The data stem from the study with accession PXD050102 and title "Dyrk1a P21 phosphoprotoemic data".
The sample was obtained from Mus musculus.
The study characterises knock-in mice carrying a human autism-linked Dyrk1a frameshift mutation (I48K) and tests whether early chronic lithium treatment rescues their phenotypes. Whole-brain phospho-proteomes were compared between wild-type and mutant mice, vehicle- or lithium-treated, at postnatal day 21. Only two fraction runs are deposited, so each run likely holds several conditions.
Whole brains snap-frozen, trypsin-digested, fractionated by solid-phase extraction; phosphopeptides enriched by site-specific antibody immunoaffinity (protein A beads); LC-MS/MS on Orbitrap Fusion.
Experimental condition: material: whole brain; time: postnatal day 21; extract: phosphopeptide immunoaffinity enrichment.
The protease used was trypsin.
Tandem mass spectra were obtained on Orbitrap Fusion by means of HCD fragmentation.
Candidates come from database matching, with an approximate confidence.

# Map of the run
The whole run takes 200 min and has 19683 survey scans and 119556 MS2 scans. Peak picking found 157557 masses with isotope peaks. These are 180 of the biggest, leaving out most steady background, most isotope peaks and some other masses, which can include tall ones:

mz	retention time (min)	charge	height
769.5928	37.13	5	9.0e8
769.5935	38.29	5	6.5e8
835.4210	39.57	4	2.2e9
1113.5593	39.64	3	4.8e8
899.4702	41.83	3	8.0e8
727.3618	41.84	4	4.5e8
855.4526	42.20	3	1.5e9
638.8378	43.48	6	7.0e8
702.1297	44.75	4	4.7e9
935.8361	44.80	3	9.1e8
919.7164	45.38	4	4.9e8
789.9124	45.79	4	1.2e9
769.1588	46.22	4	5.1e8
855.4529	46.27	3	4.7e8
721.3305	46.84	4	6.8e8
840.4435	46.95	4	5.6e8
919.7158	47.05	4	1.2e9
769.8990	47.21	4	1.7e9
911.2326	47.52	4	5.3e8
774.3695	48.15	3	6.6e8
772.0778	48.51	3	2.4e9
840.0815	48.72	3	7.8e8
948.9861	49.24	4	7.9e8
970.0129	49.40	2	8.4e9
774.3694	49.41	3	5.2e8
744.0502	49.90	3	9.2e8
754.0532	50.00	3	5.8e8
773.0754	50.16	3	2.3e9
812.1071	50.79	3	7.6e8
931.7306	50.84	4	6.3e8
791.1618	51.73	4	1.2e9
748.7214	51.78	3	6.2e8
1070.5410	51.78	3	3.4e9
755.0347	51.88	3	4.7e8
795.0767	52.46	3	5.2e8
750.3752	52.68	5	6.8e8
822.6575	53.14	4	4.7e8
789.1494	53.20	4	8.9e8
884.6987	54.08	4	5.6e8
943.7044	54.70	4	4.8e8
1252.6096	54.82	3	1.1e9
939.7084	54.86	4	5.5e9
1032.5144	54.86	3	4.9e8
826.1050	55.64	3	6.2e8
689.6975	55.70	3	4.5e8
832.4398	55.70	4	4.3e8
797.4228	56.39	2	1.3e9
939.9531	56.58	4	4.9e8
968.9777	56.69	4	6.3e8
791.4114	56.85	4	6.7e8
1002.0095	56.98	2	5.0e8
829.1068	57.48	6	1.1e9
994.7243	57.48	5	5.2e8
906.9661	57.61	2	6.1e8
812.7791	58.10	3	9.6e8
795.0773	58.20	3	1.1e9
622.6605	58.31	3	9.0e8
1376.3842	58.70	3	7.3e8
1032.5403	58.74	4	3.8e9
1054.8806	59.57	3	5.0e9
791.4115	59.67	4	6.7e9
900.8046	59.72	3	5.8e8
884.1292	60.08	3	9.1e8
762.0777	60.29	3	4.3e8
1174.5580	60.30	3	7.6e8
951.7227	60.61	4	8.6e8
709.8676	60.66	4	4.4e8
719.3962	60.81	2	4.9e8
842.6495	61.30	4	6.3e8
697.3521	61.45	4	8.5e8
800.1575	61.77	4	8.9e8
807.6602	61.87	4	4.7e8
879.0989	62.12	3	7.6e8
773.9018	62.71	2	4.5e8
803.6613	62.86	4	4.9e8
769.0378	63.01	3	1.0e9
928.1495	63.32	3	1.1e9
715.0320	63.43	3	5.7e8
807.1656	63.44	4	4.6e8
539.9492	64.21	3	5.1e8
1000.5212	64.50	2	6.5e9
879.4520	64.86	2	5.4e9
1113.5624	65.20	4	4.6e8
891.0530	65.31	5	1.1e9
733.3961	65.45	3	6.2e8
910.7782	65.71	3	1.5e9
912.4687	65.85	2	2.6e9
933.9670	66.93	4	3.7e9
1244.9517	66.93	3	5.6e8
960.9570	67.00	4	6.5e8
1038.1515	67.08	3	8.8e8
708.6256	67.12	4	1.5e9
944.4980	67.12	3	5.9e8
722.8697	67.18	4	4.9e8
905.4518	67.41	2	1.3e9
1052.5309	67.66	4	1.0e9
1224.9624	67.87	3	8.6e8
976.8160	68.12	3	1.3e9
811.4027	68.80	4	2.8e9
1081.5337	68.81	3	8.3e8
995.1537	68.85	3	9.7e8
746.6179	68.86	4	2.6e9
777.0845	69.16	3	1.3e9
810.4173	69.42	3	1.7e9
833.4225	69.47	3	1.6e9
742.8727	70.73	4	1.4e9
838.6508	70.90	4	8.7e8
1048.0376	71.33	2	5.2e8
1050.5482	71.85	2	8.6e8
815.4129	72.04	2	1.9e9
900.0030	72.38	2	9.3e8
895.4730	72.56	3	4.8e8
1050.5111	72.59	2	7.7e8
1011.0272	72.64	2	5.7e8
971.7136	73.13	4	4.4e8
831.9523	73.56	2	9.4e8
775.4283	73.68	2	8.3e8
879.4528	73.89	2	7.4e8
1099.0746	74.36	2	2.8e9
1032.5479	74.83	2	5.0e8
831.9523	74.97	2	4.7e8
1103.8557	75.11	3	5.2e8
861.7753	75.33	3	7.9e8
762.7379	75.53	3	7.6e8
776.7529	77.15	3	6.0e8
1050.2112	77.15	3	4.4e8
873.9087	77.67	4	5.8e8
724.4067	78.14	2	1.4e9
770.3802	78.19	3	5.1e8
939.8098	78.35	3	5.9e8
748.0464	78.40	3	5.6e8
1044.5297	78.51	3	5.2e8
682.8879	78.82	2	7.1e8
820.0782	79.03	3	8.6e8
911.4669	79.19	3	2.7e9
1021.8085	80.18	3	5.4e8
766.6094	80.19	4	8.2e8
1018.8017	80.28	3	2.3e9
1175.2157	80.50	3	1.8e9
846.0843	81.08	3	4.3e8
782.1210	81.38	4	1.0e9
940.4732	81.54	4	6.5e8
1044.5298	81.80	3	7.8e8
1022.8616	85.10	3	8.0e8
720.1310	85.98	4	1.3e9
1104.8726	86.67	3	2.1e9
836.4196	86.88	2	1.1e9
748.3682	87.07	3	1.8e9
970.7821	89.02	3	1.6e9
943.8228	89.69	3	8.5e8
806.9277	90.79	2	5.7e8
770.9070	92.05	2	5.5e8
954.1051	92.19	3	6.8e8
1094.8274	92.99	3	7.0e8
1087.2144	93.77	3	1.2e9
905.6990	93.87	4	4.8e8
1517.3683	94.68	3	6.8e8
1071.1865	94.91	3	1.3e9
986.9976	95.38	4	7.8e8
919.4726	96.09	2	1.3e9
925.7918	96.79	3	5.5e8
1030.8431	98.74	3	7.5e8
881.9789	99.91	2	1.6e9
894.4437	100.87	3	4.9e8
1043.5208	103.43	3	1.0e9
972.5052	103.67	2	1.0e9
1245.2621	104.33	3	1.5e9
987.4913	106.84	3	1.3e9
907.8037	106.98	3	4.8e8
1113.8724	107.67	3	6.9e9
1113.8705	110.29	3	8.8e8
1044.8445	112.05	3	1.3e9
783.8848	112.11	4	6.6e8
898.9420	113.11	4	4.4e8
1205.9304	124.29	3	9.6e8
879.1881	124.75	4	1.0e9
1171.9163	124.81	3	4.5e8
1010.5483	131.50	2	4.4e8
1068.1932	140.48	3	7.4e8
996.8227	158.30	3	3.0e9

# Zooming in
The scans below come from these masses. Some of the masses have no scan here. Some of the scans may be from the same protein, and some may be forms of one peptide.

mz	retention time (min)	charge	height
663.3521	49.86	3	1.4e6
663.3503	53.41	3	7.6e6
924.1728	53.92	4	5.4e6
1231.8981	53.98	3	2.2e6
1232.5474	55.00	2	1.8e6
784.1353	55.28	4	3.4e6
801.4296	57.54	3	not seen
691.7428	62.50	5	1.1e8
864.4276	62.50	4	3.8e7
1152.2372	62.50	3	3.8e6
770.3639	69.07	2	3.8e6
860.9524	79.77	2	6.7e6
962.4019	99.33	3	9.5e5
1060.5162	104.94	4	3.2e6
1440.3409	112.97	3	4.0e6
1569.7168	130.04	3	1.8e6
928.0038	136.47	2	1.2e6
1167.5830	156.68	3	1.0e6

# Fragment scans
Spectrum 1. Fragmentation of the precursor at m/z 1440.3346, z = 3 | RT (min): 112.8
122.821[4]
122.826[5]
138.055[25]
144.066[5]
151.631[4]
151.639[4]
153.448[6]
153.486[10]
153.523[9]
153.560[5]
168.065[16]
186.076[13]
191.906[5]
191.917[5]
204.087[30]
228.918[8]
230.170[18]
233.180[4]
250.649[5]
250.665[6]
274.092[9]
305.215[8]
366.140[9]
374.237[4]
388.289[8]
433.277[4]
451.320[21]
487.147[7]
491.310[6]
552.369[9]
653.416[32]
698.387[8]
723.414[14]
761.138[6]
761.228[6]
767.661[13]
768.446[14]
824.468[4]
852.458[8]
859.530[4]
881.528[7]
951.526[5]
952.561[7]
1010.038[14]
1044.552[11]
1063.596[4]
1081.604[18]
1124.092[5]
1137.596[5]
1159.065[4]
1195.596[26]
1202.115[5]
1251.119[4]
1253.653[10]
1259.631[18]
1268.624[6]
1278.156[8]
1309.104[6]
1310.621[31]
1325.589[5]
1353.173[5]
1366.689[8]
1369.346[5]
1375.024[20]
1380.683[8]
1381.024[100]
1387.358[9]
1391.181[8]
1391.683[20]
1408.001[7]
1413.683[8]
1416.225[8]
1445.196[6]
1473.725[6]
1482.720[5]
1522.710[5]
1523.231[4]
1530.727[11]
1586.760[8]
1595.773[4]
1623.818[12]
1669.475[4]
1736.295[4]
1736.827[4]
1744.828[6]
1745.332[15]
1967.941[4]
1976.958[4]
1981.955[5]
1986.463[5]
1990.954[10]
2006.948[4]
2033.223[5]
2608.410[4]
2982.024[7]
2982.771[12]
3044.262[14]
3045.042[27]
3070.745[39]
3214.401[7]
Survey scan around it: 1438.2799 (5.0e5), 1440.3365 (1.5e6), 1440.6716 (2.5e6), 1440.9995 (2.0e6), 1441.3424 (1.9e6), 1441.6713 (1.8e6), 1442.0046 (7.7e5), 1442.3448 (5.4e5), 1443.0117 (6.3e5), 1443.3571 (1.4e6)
Annotated peaks: 451.320: y1 +K(tmtpro), 552.369: y2 +T, 653.416: y3 +T, 768.446: y4 +D, 881.528: y5 +L, 952.561: y6 +A, 1081.604: y7 +E, 1253.653: y9 +GD, 1623.818: y12 +NQQ, 723.414: b3 +(tmtpro)-FRD, 852.458: b4 +E, 951.526: b5 +V, 1195.596: b7 +ED, 1310.621: b8 +D, 1063.596: y7-H2O, 1278.156: y17-H3PO4++, 305.215: tag ion
Leading candidate: (tmtpro)-FRDEVEDDY(ph)IK(tmtpro)S(ph)WEDNQQGDEALDTTK(tmtpro), probability 0.99
Source protein: Testican-2 (Spock2, Q9ER58)

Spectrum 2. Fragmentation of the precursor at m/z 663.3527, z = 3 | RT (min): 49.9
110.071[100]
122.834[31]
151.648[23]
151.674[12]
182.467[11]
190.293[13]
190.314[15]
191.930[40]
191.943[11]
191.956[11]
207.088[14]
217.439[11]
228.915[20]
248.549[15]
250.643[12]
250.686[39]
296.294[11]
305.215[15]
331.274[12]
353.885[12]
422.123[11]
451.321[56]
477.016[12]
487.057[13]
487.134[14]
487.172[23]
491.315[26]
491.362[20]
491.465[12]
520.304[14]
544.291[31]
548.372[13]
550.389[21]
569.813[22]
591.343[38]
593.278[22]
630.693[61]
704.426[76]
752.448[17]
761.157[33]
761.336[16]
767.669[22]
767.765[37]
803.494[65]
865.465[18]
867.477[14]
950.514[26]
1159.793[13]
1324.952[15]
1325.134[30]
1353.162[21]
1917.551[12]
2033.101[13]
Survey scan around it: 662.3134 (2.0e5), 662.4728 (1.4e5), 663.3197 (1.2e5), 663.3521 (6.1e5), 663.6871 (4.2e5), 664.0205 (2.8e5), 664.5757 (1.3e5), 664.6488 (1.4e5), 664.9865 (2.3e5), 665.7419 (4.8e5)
Annotated peaks: 451.321: y1 +K(tmtpro), 550.389: y2 +V, 752.448: y4 +SD, 593.278: y7++ +HS(ph)E, 520.304: b2 +(tmtpro)-TN, 591.343: b3 +A, 704.426: b4 +L, 803.494: b5 +V, 950.514: y6-H3PO4, 544.291: y7-H3PO4++, 569.813: b8-H3PO4++, 630.693: p-H3PO4+++, 110.071: H immonium, 305.215: tag ion
Leading candidate: (tmtpro)-TNALVHS(ph)ESDVK(tmtpro), probability 0.99
Source protein: Gamma-aminobutyric acid receptor subunit alpha-4 (Gabra4, Q9D6F4)

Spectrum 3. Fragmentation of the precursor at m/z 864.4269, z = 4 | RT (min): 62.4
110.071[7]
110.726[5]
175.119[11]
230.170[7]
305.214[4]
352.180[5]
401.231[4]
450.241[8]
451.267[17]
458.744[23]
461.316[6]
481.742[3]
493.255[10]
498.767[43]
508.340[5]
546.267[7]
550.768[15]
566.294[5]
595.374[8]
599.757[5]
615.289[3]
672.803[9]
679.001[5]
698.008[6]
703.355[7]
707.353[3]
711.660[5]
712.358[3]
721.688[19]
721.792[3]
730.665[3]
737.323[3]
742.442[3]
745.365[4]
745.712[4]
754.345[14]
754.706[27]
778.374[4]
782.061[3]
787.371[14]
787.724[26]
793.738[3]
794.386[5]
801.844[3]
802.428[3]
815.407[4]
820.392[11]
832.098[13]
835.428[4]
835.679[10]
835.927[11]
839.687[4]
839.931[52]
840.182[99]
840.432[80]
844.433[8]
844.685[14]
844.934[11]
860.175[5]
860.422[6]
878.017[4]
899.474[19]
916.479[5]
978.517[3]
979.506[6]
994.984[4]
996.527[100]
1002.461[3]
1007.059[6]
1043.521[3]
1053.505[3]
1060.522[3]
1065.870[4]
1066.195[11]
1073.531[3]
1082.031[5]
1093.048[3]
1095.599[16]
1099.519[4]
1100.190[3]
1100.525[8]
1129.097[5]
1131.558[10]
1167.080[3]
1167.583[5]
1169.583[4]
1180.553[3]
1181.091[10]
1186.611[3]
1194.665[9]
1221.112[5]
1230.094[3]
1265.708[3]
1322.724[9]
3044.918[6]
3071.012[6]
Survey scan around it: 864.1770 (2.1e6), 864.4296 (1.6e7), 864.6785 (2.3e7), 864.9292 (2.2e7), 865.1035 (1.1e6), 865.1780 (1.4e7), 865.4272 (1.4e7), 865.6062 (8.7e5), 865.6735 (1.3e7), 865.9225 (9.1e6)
Annotated peaks: 175.119: y1 +R, 451.267: y3 +IY, 566.294: y4 +D, 703.355: y5 +H, 352.180: y5++, 802.428: y6 +V, 899.474: y7 +P, 450.241: y7++, 996.527: y8 +P, 498.767: y8++, 1095.599: y9 +V, 1194.665: y10 +V, 1265.708: y11 +A, 1322.724: y12 +G, 878.017: y13++ +K(tmtpro), 1007.059: y15++ +EE, 1129.097: y17++ +ED, 1186.611: y18++ +D, 461.316: b1 +(tmtpro)-R, 401.231: b4++ +PNE, 916.479: b5 +D, 458.744: b5++, 599.757: b7++ +S(ph)D, 721.792: b9++ +ED, 711.660: b12+++ +EEK(tmtpro), 730.665: b13+++ +G, 754.345: b14+++ +A, 1180.553: b15++ +V, 787.371: b15+++, 1230.094: b16++ +V, 820.392: b16+++, 978.517: y8-H2O, 979.506: y8-NH3, 1221.112: y19-H3PO4++, 493.255: b6-H3PO4++, 1100.525: b7-H3PO4, 550.768: b7-H3PO4++, 615.289: b8-H3PO4++, 672.803: b9-H3PO4++, 737.323: b10-H3PO4++, 801.844: b11-H3PO4++, 1082.031: b14-H3PO4++, 1131.558: b15-H3PO4++, 1181.091: b16-H3PO4++, 839.931: p-H3PO4++++, 860.175: p-NH3++++, 546.267: int. PPVHD, 110.071: H immonium, 305.214: tag ion, 840.182: p-H3PO4++++ isotope, 840.432: p-H3PO4++++ 2nd isotope, 860.422: p-NH3++++ isotope
Leading candidate: (tmtpro)-RPNEDS(ph)DEDEEK(tmtpro)GAVVPPVHDIYR, probability 0.99
Source protein: Cleavage stimulation factor subunit 3 (Cstf3, Q99LI7)

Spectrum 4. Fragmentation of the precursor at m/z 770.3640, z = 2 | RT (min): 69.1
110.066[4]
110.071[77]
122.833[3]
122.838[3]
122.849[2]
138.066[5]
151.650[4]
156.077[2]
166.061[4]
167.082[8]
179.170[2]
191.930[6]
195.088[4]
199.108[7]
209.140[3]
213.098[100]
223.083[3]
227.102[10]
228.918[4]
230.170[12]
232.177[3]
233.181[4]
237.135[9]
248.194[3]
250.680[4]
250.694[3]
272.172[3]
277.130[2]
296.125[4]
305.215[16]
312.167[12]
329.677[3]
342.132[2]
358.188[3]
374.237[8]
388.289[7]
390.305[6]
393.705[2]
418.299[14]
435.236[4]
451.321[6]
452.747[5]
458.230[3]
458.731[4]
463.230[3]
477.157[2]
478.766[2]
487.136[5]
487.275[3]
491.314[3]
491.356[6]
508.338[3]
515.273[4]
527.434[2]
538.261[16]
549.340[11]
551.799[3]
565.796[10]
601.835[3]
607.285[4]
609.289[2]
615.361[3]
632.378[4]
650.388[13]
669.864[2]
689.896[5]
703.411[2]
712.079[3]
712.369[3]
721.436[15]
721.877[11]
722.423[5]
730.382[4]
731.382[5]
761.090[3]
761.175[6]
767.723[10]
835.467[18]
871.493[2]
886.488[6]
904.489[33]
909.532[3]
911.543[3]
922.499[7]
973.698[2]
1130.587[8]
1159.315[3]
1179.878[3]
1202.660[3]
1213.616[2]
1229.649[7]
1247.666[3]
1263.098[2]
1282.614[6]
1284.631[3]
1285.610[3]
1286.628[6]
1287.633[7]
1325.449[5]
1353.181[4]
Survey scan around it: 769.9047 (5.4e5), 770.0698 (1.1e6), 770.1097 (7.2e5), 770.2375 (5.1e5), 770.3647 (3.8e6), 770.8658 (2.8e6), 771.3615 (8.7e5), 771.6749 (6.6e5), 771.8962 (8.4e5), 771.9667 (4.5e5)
Annotated peaks: 213.098: y2 +HG, 312.167: y3 +V, 538.261: y5 +PE, 418.299: b1 +(tmtpro)-L, 549.340: b2 +M, 650.388: b3 +T, 835.467: b5 +AN, 195.088: y2-H2O, 607.285: y6-H3PO4, 632.378: b3-H2O, 703.411: b4-H2O, 904.489: b6-H3PO4, 1130.587: b8-H3PO4, 1229.649: b9-H3PO4, 390.305: a1, 199.108: int. PE-CO, 209.140: int. VH-CO, 227.102: int. PE, 237.135: int. VH, 463.230: int. PEVH, 110.071: H immonium, 305.215: tag ion
Leading candidate: (tmtpro)-LMTANS(ph)PEVHG, probability 0.99
Source protein: Stannin (Snn, P61807)

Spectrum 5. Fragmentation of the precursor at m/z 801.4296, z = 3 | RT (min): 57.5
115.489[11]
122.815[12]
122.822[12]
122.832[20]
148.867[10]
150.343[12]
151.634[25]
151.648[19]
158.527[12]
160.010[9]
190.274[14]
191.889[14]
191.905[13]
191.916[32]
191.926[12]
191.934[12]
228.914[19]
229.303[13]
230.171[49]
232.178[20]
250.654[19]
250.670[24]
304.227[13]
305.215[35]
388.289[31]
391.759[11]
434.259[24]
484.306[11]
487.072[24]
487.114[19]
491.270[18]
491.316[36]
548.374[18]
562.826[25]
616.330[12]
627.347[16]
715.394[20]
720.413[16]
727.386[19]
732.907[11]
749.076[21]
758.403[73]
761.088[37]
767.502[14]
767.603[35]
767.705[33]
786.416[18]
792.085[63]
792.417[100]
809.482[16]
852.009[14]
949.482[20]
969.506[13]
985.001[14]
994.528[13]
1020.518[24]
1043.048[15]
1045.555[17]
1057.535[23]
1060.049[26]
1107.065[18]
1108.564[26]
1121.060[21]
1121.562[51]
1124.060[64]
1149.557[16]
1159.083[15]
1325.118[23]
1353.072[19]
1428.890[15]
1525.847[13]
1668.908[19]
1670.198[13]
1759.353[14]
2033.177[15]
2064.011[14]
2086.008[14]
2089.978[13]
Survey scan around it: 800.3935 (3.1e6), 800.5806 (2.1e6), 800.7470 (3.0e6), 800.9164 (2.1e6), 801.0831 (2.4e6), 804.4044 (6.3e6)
Annotated peaks: 562.826: y9++, 627.347: y10++ +E, 727.386: y12++ +AE, 391.759: b4++, 949.482: b5 +S(ph), 1020.518: b6 +A, 1149.557: b7 +E
Leading candidate: (tmtpro)-AHRLS(ph)AEERDQLLPNLR, probability 0.85; else something else, probability 0.15
Source protein: Pterin-4-alpha-carbinolamine dehydratase (Pcbd1, P61458)

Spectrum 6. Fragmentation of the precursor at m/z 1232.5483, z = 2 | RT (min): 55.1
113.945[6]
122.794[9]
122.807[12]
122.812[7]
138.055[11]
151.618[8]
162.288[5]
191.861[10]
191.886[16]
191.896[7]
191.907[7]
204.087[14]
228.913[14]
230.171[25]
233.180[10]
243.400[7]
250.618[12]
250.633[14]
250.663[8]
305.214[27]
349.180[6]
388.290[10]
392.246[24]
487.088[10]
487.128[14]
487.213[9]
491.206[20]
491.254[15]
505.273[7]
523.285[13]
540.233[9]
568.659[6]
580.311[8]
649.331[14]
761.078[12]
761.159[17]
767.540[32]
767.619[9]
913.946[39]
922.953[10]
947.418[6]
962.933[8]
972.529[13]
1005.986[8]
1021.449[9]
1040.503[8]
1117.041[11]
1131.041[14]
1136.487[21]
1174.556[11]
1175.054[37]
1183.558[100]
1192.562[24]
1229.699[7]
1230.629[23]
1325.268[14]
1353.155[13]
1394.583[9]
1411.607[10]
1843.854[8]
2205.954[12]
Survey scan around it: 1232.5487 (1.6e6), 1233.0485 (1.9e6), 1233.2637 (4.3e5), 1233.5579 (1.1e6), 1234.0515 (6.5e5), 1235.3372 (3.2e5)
Annotated peaks: 540.233: y5, 972.529: y6 +K(tmtpro), 1230.629: y9 +SGN, 392.246: b1 +(tmtpro)-S, 523.285: b2 +M, 580.311: b3 +G, 962.933: b12++, 1843.854: y15-H3PO4, 505.273: b2-H2O, 649.331: b4-H3PO4, 1021.449: b7-H3PO4, 1136.487: b8-H3PO4, 1394.583: b11-H3PO4, 913.946: b12-H3PO4++, 1005.986: b14-H3PO4++, 1131.041: b16-H3PO4++, 1183.558: p-H3PO4++, 305.214: tag ion
Leading candidate: (tmtpro)-SMGS(ph)QEDDSGNK(tmtpro)PSSYS, probability 0.99
Source protein: COP9 signalosome complex subunit 3 (Cops3, O88543)

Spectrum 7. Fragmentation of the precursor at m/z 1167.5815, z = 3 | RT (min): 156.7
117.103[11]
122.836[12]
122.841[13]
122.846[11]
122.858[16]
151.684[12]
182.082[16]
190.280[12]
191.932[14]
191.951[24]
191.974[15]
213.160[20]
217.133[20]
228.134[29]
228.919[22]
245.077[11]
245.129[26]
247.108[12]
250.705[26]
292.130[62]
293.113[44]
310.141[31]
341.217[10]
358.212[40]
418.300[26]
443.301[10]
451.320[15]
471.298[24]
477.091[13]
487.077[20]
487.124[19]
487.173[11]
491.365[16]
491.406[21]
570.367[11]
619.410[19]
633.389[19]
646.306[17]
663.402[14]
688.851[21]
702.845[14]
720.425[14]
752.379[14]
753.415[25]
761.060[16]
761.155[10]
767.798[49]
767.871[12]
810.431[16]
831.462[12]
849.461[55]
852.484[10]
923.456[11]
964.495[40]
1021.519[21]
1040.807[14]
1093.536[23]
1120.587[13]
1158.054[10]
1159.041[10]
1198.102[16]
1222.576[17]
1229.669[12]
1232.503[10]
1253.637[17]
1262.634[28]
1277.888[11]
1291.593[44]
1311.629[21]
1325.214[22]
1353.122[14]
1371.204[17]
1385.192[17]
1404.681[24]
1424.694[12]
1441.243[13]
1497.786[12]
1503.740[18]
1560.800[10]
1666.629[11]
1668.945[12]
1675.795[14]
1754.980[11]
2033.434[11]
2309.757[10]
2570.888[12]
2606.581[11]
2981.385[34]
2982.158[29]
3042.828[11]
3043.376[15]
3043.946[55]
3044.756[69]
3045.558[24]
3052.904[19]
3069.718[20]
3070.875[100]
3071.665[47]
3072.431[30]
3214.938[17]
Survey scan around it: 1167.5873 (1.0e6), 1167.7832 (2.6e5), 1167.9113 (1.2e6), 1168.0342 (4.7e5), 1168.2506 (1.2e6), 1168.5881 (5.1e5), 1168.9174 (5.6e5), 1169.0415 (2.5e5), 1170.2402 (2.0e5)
Annotated peaks: 182.082: y1 +Y, 310.141: y2 +Q, 418.300: b1 +(tmtpro)-I, 633.389: b3 +SQ, 720.425: b4 +S, 849.461: b5 +E, 964.495: b6 +D, 1093.536: b7 +E, 1222.576: b8 +E, 1311.629: b18++, 292.130: y2-H2O, 293.113: y2-NH3, 831.462: b5-H2O, 1291.593: b9-H3PO4, 1404.681: b10-H3PO4, 1503.740: b11-H3PO4, 1675.795: b13-H3PO4, 1198.102: b17-H3PO4++, 1262.634: b18-H3PO4++, 1424.694: b20-H2O++, 1441.243: b21-H3PO4++, 1497.786: b22-H3PO4++, 341.217: int. LVQ, 358.212: int. PFL, 471.298: int. PFLL, 570.367: int. PFLLV, 663.402: int. ETK(tmtpro)
Leading candidate: (tmtpro)-ISQSEDEES(ph)IVGDGETK(tmtpro)EPFLLVQY, probability 0.99
Source protein: Stannin (Snn, P61807)

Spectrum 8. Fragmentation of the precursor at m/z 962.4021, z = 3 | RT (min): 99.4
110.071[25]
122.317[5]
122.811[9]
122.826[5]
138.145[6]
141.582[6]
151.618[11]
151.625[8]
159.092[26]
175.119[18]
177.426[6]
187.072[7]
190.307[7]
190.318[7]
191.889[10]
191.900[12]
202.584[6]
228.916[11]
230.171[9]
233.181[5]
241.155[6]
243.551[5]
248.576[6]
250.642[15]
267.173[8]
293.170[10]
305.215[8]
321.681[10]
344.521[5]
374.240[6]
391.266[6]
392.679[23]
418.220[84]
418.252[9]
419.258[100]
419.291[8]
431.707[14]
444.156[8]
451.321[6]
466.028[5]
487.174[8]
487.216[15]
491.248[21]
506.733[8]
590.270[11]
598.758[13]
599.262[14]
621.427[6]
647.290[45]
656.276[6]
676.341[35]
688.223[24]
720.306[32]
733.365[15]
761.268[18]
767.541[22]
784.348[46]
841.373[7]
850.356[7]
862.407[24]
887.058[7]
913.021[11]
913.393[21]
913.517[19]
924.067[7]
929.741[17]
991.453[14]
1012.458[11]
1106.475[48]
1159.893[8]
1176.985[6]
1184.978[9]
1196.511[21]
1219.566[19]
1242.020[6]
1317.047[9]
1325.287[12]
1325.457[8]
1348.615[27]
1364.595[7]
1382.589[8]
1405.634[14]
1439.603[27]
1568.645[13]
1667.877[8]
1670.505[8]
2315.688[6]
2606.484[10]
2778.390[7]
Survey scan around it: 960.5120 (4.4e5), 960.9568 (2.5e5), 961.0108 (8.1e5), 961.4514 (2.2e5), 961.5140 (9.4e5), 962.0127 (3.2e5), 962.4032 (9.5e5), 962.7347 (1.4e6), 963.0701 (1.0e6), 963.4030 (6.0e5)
Annotated peaks: 175.119: y1 +R, 418.220: y3 +GW, 590.270: y5 +GD, 647.290: y6 +G, 784.348: y7 +H, 392.679: y7++, 913.393: y8 +E, 1012.458: y9 +V, 506.733: y9++, 419.258: b1 +(tmtpro)-N, 676.341: b3 +PC(cam), 733.365: b4 +G, 862.407: b5 +E, 991.453: b6 +E, 1106.475: b7 +D, 1219.566: b8 +L, 1348.615: b9 +E, 1405.634: b10 +G, 1176.985: b18++, 1196.511: y11-H3PO4, 598.758: y11-H3PO4++, 1382.589: y12-H3PO4, 1439.603: y13-H3PO4, 720.306: y13-H3PO4++, 1568.645: y14-H3PO4, 841.373: y15-H3PO4++, 1184.978: y21-H3PO4++, 391.266: a1, 929.741: p-H3PO4+++, 187.072: int. GE, 444.156: int. PC(cam)GE, 688.223: int. PC(cam)GEED, 110.071: H immonium, 159.092: W immonium, 305.215: tag ion, 599.262: y11-H3PO4++ isotope
Leading candidate: (tmtpro)-NPC(cam)GEEDLEGWS(ph)DVEHGGDGWR, probability 0.99
Source protein: F-box only protein 2 (Fbxo2, Q80UW2)

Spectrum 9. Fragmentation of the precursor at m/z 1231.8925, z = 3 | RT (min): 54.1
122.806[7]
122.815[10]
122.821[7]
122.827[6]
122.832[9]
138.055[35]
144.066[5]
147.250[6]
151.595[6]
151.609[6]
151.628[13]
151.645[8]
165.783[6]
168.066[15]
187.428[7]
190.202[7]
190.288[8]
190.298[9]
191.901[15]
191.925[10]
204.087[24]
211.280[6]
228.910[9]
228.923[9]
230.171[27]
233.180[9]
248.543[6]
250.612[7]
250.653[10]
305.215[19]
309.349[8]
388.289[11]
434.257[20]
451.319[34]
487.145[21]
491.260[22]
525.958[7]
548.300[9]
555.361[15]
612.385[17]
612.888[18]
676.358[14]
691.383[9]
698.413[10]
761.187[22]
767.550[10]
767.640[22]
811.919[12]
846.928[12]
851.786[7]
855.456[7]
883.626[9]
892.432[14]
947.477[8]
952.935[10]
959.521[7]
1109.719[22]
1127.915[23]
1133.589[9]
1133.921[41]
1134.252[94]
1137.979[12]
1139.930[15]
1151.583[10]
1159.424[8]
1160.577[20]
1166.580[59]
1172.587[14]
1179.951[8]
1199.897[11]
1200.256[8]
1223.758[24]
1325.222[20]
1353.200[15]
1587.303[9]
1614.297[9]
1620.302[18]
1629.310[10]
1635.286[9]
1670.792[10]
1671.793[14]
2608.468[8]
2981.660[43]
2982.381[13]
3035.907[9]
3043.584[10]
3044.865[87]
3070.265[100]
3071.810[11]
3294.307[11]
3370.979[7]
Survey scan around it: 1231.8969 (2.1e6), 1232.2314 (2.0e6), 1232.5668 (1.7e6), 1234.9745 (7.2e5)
Annotated peaks: 451.319: y1 +K(tmtpro), 883.626: y2 +K(tmtpro), 1109.719: y4 +PE, 555.361: y4++, 1223.758: y5 +N, 612.385: y5++, 698.413: y7++ +GD, 434.257: b1 +(tmtpro)-E, 548.300: b2 +N, 676.358: b3 +Q, 892.432: b5 +SE, 691.383: b7++ +GK(tmtpro), 811.919: b10-H3PO4++, 952.935: b12-H3PO4++, 305.215: tag ion, 612.888: y5++ isotope
Leading candidate: (tmtpro)-ENQSEGK(tmtpro)GS(ph)DS(ph)DS(ph)EGDNPEK(tmtpro)K(tmtpro), probability 0.85; else something else, probability 0.15
Source protein: Vacuolar protein sorting-associated protein 4A (Vps4a, Q8VEJ9)

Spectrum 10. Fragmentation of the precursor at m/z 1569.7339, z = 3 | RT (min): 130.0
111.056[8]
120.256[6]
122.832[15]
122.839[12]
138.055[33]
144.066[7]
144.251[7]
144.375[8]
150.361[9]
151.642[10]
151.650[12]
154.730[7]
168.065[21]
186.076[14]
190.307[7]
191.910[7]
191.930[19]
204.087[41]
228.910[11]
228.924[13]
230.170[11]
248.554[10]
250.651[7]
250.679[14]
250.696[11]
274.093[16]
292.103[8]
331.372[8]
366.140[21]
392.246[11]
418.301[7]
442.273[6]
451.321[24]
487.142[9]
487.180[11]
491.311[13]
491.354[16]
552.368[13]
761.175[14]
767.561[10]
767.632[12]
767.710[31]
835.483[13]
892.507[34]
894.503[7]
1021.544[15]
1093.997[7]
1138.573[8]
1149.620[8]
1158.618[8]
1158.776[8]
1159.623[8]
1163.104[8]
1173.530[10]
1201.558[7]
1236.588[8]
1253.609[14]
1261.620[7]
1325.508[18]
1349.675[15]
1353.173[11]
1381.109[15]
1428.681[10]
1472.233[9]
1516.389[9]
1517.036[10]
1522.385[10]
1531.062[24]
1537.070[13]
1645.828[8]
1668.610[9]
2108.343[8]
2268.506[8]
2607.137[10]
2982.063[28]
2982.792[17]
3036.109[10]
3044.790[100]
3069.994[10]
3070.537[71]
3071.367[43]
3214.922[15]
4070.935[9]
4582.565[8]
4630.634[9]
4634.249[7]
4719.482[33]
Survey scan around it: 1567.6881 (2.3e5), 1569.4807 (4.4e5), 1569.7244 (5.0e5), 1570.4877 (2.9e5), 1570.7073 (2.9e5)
Annotated peaks: 451.321: y1 +K(tmtpro), 552.368: y2 +T, 835.483: y5 +PGE, 892.507: y6 +G, 1021.544: y7 +E, 1149.620: y8 +Q, 1349.675: y10 +EA, 392.246: b1 +(tmtpro)-S, 894.503: b5, 1138.573: b7 +ED, 1253.609: b8 +D, 1236.588: b8-NH3, 1173.530: b18-NH3++, 1381.109: b22-NH3++
Leading candidate: (tmtpro)-SLNFQEDDDTSRETFASDTNEALAS(ph)LDEAQEGPGETK(tmtpro) picked at isotope +1, probability 0.30; else (tmtpro)-SLNFQEDDDT(ph)SRETFASDTN(deam)EALASLDEAQEGPGETK(tmtpro), probability 0.15; else (tmtpro)-SLNFQEDDDTSRETFAS(ph)DTNEALASLDEAQEGPGETK(tmtpro) picked at isotope +1, probability 0.15; else (tmtpro)-SLNFQEDDDTSRETFASDT(ph)NEALASLDEAQEGPGETK(tmtpro) picked at isotope +1, probability 0.10; else something else, probability 0.30
Source protein: Phosphorylated adapter RNA export protein (Phax, Q9JJT9), if the peptide is right

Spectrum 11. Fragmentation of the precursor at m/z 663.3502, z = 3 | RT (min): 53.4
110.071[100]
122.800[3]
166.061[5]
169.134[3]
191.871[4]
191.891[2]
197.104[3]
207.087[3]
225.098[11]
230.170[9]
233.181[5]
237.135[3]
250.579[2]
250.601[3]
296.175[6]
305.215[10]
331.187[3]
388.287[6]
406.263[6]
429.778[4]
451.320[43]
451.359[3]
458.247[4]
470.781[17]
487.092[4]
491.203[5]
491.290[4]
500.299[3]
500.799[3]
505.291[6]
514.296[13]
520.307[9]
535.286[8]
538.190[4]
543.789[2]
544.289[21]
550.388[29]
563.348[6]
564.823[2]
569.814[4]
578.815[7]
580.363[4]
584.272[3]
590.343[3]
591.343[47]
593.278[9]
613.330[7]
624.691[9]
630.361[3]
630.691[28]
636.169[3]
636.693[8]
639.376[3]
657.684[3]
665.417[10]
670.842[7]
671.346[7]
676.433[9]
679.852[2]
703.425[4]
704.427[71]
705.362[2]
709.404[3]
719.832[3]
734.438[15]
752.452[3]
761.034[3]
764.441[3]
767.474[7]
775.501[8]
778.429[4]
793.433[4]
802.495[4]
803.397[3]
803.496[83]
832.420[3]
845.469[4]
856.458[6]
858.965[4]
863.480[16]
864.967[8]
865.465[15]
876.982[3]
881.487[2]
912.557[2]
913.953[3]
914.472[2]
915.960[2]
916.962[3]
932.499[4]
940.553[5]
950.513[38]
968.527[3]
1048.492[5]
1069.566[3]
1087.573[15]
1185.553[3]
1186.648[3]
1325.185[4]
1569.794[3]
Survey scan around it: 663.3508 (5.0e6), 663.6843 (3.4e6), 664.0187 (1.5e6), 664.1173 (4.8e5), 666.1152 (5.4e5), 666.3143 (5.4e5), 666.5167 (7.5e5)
The same precursor as scan 2, but 3 min later. A modification may sit on another residue here, which would move the fragments between the two sites. The peaks in common include scan 2's b2, b3, b4, b5, y1, y2 and y7++.
Annotated peaks: 451.320: y1 +K(tmtpro), 550.388: y2 +V, 665.417: y3 +D, 832.420: y4 +S(ph), 1048.492: y6 +SE, 1185.553: y7 +H, 593.278: y7++, 406.263: b1 +(tmtpro)-T, 520.307: b2 +N, 591.343: b3 +A, 704.427: b4 +L, 803.496: b5 +V, 940.553: b6 +H, 470.781: b6++, 514.296: b7++ +S, 578.815: b8++ +E, 719.832: b10++ +S(ph)D, 734.438: y4-H3PO4, 863.480: y5-H3PO4, 950.513: y6-H3PO4, 1087.573: y7-H3PO4, 544.289: y7-H3PO4++, 584.272: y7-H2O++, 1186.648: y8-H3PO4, 505.291: b7-H2O++, 569.814: b8-H2O++, 613.330: b9-H3PO4++, 670.842: b10-H3PO4++, 563.348: a3, 676.433: a4, 775.501: a5, 912.557: a6, 630.691: p-H3PO4+++, 197.104: int. HS-CO, 207.087: int. HS-H2O, 225.098: int. HS, 237.135: int. VH, 110.071: H immonium, 305.215: tag ion, 671.346: b10-H3PO4++ isotope
Leading candidate: (tmtpro)-TNALVHSES(ph)DVK(tmtpro), probability 0.60; else (tmtpro)-TNALVHS(ph)ESDVK(tmtpro), probability 0.40
These differ only in where the modification sits.
Source protein: Gamma-aminobutyric acid receptor subunit alpha-4 (Gabra4, Q9D6F4)

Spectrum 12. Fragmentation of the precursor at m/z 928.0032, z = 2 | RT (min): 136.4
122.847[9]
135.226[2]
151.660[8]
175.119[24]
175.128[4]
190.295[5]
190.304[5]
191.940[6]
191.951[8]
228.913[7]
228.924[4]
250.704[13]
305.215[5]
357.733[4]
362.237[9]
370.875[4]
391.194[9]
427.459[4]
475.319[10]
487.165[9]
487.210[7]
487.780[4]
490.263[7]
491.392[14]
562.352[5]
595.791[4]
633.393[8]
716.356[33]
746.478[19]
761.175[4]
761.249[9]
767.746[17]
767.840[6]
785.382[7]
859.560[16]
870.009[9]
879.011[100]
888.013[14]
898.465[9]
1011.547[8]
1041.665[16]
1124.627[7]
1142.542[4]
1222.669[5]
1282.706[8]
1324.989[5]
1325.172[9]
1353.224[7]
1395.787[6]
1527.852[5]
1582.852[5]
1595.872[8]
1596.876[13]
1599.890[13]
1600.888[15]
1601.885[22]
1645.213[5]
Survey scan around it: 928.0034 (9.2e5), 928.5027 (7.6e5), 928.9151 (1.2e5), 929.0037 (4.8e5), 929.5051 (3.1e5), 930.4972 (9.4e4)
Annotated peaks: 175.119: y1 +R, 391.194: y3 +TD, 490.263: y4 +V, 716.356: y6 +PE, 362.237: b1 +(tmtpro)-G, 475.319: b2 +I, 562.352: b3 +S, 633.393: b4 +A, 746.478: b5 +L, 859.560: b6 +L, 785.382: y7-H3PO4, 898.465: y8-H3PO4, 1011.547: y9-H3PO4, 1124.627: y10-H3PO4, 1282.706: y12-H3PO4, 1395.787: y13-H3PO4, 1041.665: b8-H3PO4, 879.011: p-H3PO4++, 305.215: tag ion
Leading candidate: (tmtpro)-GISALLLS(ph)PEVTDR, probability 0.99
Source protein: Solute carrier family 8 (sodium/calcium exchanger), member 3 (Slc8a3, E9PX50)

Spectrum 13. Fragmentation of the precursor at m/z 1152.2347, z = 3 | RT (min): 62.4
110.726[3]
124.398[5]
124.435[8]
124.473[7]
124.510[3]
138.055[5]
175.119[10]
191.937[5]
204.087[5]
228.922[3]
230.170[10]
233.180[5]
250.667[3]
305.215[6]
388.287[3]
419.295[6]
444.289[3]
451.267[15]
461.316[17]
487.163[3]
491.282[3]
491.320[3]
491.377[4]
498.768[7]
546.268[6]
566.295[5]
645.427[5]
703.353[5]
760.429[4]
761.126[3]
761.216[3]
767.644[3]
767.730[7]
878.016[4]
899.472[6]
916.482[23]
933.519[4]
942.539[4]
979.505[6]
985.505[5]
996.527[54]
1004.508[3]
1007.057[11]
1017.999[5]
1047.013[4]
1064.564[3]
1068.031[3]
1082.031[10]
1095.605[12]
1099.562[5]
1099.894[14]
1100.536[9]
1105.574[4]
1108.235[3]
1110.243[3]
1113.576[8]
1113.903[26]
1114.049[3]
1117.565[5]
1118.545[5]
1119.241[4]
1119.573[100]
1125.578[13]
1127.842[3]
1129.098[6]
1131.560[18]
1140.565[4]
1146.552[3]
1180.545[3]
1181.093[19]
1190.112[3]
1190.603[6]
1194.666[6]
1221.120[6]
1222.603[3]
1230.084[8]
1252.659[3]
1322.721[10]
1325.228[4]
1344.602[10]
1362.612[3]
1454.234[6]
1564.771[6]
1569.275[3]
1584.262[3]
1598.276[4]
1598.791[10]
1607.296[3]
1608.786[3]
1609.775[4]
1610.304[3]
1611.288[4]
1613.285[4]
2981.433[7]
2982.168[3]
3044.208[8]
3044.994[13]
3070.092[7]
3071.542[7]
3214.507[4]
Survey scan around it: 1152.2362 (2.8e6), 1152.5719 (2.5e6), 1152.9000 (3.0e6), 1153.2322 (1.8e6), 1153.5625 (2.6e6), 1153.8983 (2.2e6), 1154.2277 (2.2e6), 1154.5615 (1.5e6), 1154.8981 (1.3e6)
The same neutral mass as scan 3, in a different charge state and at about the same time. Shared peaks include scan 3's y8, y8++, y9, y10, y12, y13++, y15++ and y17++.
Annotated peaks: 175.119: y1 +R, 451.267: y3 +IY, 566.295: y4 +D, 703.353: y5 +H, 899.472: y7 +PV, 996.527: y8 +P, 498.768: y8++, 1095.605: y9 +V, 1194.666: y10 +V, 1322.721: y12 +GA, 878.016: y13++ +K(tmtpro), 942.539: y14++ +E, 1007.057: y15++ +E, 1064.564: y16++ +D, 1129.098: y17++ +E, 461.316: b1 +(tmtpro)-R, 916.482: b5, 1180.545: b15++, 1230.084: b16++ +V, 979.505: y8-NH3, 1221.120: y19-H3PO4++, 985.505: b6-H3PO4, 1100.536: b7-H3PO4, 1344.602: b9-H3PO4, 1017.999: b12-H3PO4++, 1082.031: b14-H3PO4++, 1131.560: b15-H3PO4++, 1181.093: b16-H3PO4++, 1119.573: p-H3PO4+++, 1146.552: p-NH3+++, 546.268: int. PPVHD, 305.215: tag ion
Leading candidate: (tmtpro)-RPNEDS(ph)DEDEEK(tmtpro)GAVVPPVHDIYR, probability 0.99
Source protein: Cleavage stimulation factor subunit 3 (Cstf3, Q99LI7)

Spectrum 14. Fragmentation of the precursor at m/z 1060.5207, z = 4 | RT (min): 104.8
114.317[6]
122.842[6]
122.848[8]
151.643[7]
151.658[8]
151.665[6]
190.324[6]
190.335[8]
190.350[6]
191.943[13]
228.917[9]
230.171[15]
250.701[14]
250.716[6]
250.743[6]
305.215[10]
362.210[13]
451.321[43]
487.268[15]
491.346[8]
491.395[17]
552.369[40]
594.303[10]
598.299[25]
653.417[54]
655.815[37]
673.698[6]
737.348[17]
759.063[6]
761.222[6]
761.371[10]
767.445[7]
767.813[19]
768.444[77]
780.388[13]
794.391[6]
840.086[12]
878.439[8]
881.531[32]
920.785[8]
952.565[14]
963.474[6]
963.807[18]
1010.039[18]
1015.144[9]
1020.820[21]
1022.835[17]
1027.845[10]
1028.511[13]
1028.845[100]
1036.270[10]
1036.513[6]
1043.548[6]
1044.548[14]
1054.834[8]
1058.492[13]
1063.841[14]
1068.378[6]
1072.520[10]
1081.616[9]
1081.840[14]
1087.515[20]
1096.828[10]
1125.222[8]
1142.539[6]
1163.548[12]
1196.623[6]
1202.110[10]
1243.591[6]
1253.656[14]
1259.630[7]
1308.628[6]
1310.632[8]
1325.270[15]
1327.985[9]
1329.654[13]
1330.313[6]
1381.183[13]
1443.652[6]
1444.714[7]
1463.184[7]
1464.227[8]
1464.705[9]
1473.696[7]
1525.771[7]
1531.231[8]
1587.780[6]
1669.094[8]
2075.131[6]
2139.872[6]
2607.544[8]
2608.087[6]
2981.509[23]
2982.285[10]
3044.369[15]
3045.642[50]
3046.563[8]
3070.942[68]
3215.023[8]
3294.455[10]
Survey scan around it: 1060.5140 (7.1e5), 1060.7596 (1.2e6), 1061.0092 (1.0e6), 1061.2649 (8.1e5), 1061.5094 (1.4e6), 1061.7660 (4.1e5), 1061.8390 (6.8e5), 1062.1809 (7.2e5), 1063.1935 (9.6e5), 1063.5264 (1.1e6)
Compared with scan 1, this peptide measures about 79.93 Da lighter. The peaks in common include scan 1's y1, y2, y3, y4, y5, y6, y7 and y9.
Annotated peaks: 451.321: y1 +K(tmtpro), 552.369: y2 +T, 653.417: y3 +T, 768.444: y4 +D, 881.531: y5 +L, 952.565: y6 +A, 1081.616: y7 +E, 1196.623: y8 +D, 1253.656: y9 +G, 362.210: b3++ +(tmtpro)-FRD, 598.299: b7++, 1310.632: b8 +D, 655.815: b8++, 1473.696: b9 +Y, 737.348: b9++, 1010.039: b11++ +IK(tmtpro), 673.698: b11+++, 1308.628: b15++, 1015.144: b19+++, 1044.548: b12-H3PO4++, 1202.110: b14-H3PO4++, 1259.630: b15-H3PO4++, 1444.714: b18-H3PO4++, 305.215: tag ion
Leading candidate: (tmtpro)-FRDEVEDDYIK(tmtpro)S(ph)WEDNQQGDEALDTTK(tmtpro), probability 0.99
Source protein: Testican-2 (Spock2, Q9ER58)

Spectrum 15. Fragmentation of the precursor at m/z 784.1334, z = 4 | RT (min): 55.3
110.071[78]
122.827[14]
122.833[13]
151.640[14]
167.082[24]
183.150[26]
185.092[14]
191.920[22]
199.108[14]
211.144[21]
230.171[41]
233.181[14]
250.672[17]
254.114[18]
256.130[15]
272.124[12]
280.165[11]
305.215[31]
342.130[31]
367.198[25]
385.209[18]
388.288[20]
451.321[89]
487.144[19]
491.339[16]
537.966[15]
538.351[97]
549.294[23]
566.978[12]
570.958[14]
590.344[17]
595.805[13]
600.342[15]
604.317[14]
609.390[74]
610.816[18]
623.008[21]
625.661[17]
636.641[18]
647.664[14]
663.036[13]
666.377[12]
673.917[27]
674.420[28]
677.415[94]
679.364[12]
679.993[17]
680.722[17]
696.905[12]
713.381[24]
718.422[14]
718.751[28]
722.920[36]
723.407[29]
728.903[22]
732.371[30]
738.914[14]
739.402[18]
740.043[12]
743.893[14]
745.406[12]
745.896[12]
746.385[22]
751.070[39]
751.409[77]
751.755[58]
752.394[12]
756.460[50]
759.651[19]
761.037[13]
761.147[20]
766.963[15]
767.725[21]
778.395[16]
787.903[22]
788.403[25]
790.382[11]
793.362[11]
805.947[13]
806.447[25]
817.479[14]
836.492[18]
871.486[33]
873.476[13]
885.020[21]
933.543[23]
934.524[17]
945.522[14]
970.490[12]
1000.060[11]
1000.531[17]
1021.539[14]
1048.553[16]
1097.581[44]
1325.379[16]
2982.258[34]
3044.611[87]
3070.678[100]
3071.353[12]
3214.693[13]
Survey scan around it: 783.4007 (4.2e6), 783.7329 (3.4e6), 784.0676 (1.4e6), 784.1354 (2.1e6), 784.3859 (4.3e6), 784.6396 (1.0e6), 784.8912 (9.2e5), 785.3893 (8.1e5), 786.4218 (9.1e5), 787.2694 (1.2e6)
Annotated peaks: 451.321: y1 +K(tmtpro), 538.351: y2 +S, 609.390: y3 +A, 756.460: y4 +F, 871.486: y5 +D, 1000.531: y6 +E, 1097.581: y7 +P, 549.294: y7++, 790.382: y11++, 636.641: b11+++, 793.362: b15+++, 679.364: b7-H3PO4++, 728.903: b8-H3PO4++, 342.130: int. DEP, 110.071: H immonium, 305.215: tag ion
Leading candidate: (tmtpro)-K(tmtpro)TS(ph)SM(ox)SEVHTDEPEDFASK(tmtpro), probability 0.30; else (tmtpro)-K(tmtpro)TSS(ph)M(ox)SEVHTDEPEDFASK(tmtpro), probability 0.30; else (tmtpro)-K(tmtpro)TSSM(ox)S(ph)EVHTDEPEDFASK(tmtpro), probability 0.30; else (tmtpro)-K(tmtpro)T(ph)SSM(ox)SEVHTDEPEDFASK(tmtpro), probability 0.05
These differ only in where the modification sits.
Source protein: Solute carrier family 8 (sodium/calcium exchanger), member 3 (Slc8a3, E9PX50)

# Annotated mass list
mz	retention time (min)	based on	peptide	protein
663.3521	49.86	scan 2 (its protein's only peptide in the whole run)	(tmtpro)-TNALVHS(ph)ESDVK(tmtpro)	Gabra4 (rests on one peptide)
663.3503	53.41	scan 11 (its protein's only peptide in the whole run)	(tmtpro)-TNALVHSES(ph)DVK(tmtpro) (site uncertain)	Gabra4 (rests on one peptide)
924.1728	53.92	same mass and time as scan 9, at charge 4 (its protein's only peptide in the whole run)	(tmtpro)-ENQSEGK(tmtpro)GS(ph)DS(ph)DS(ph)EGDNPEK(tmtpro)K(tmtpro)	Vps4a (rests on one peptide)
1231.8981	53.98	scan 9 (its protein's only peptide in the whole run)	(tmtpro)-ENQSEGK(tmtpro)GS(ph)DS(ph)DS(ph)EGDNPEK(tmtpro)K(tmtpro)	Vps4a (rests on one peptide)
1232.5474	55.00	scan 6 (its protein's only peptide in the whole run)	(tmtpro)-SMGS(ph)QEDDSGNK(tmtpro)PSSYS	Cops3 (rests on one peptide)
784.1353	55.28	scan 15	(tmtpro)-K(tmtpro)TS(ph)SM(ox)SEVHTDEPEDFASK(tmtpro) (site uncertain)	Slc8a3
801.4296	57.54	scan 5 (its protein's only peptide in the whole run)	(tmtpro)-AHRLS(ph)AEERDQLLPNLR	Pcbd1 (rests on one peptide)
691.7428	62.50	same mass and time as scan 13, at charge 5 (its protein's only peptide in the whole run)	(tmtpro)-RPNEDS(ph)DEDEEK(tmtpro)GAVVPPVHDIYR	Cstf3 (rests on one peptide)
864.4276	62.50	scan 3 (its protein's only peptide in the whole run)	(tmtpro)-RPNEDS(ph)DEDEEK(tmtpro)GAVVPPVHDIYR	Cstf3 (rests on one peptide)
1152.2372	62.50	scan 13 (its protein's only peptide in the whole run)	(tmtpro)-RPNEDS(ph)DEDEEK(tmtpro)GAVVPPVHDIYR	Cstf3 (rests on one peptide)
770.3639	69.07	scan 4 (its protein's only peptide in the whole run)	(tmtpro)-LMTANS(ph)PEVHG	Snn (rests on one peptide)
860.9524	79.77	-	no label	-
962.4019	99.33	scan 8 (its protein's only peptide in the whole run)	(tmtpro)-NPC(cam)GEEDLEGWS(ph)DVEHGGDGWR	Fbxo2 (rests on one peptide)
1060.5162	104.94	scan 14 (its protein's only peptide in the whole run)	(tmtpro)-FRDEVEDDYIK(tmtpro)S(ph)WEDNQQGDEALDTTK(tmtpro)	Spock2 (rests on one peptide)
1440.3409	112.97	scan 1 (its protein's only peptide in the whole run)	(tmtpro)-FRDEVEDDY(ph)IK(tmtpro)S(ph)WEDNQQGDEALDTTK(tmtpro)	Spock2 (rests on one peptide)
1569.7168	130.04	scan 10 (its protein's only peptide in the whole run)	(tmtpro)-SLNFQEDDDTSRETFASDTNEALAS(ph)LDEAQEGPGETK(tmtpro) picked at isotope +1 (only a guess)	Phax, if the peptide is right (rests on one peptide)
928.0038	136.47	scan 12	(tmtpro)-GISALLLS(ph)PEVTDR	Slc8a3
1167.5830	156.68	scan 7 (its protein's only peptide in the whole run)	(tmtpro)-ISQSEDEES(ph)IVGDGETK(tmtpro)EPFLLVQY	Snn (rests on one peptide)

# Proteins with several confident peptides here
- Scans 4 and 7: 2 peptides of Stannin (Snn, P61807). These scans cover residues 41-65 and 78-88 of its 88 residues.
- Scans 12 and 15: 2 peptides of Solute carrier family 8 (sodium/calcium exchanger), member 3 (Slc8a3, E9PX50). These scans cover residues 379-397 and 627-640 of its 927 residues.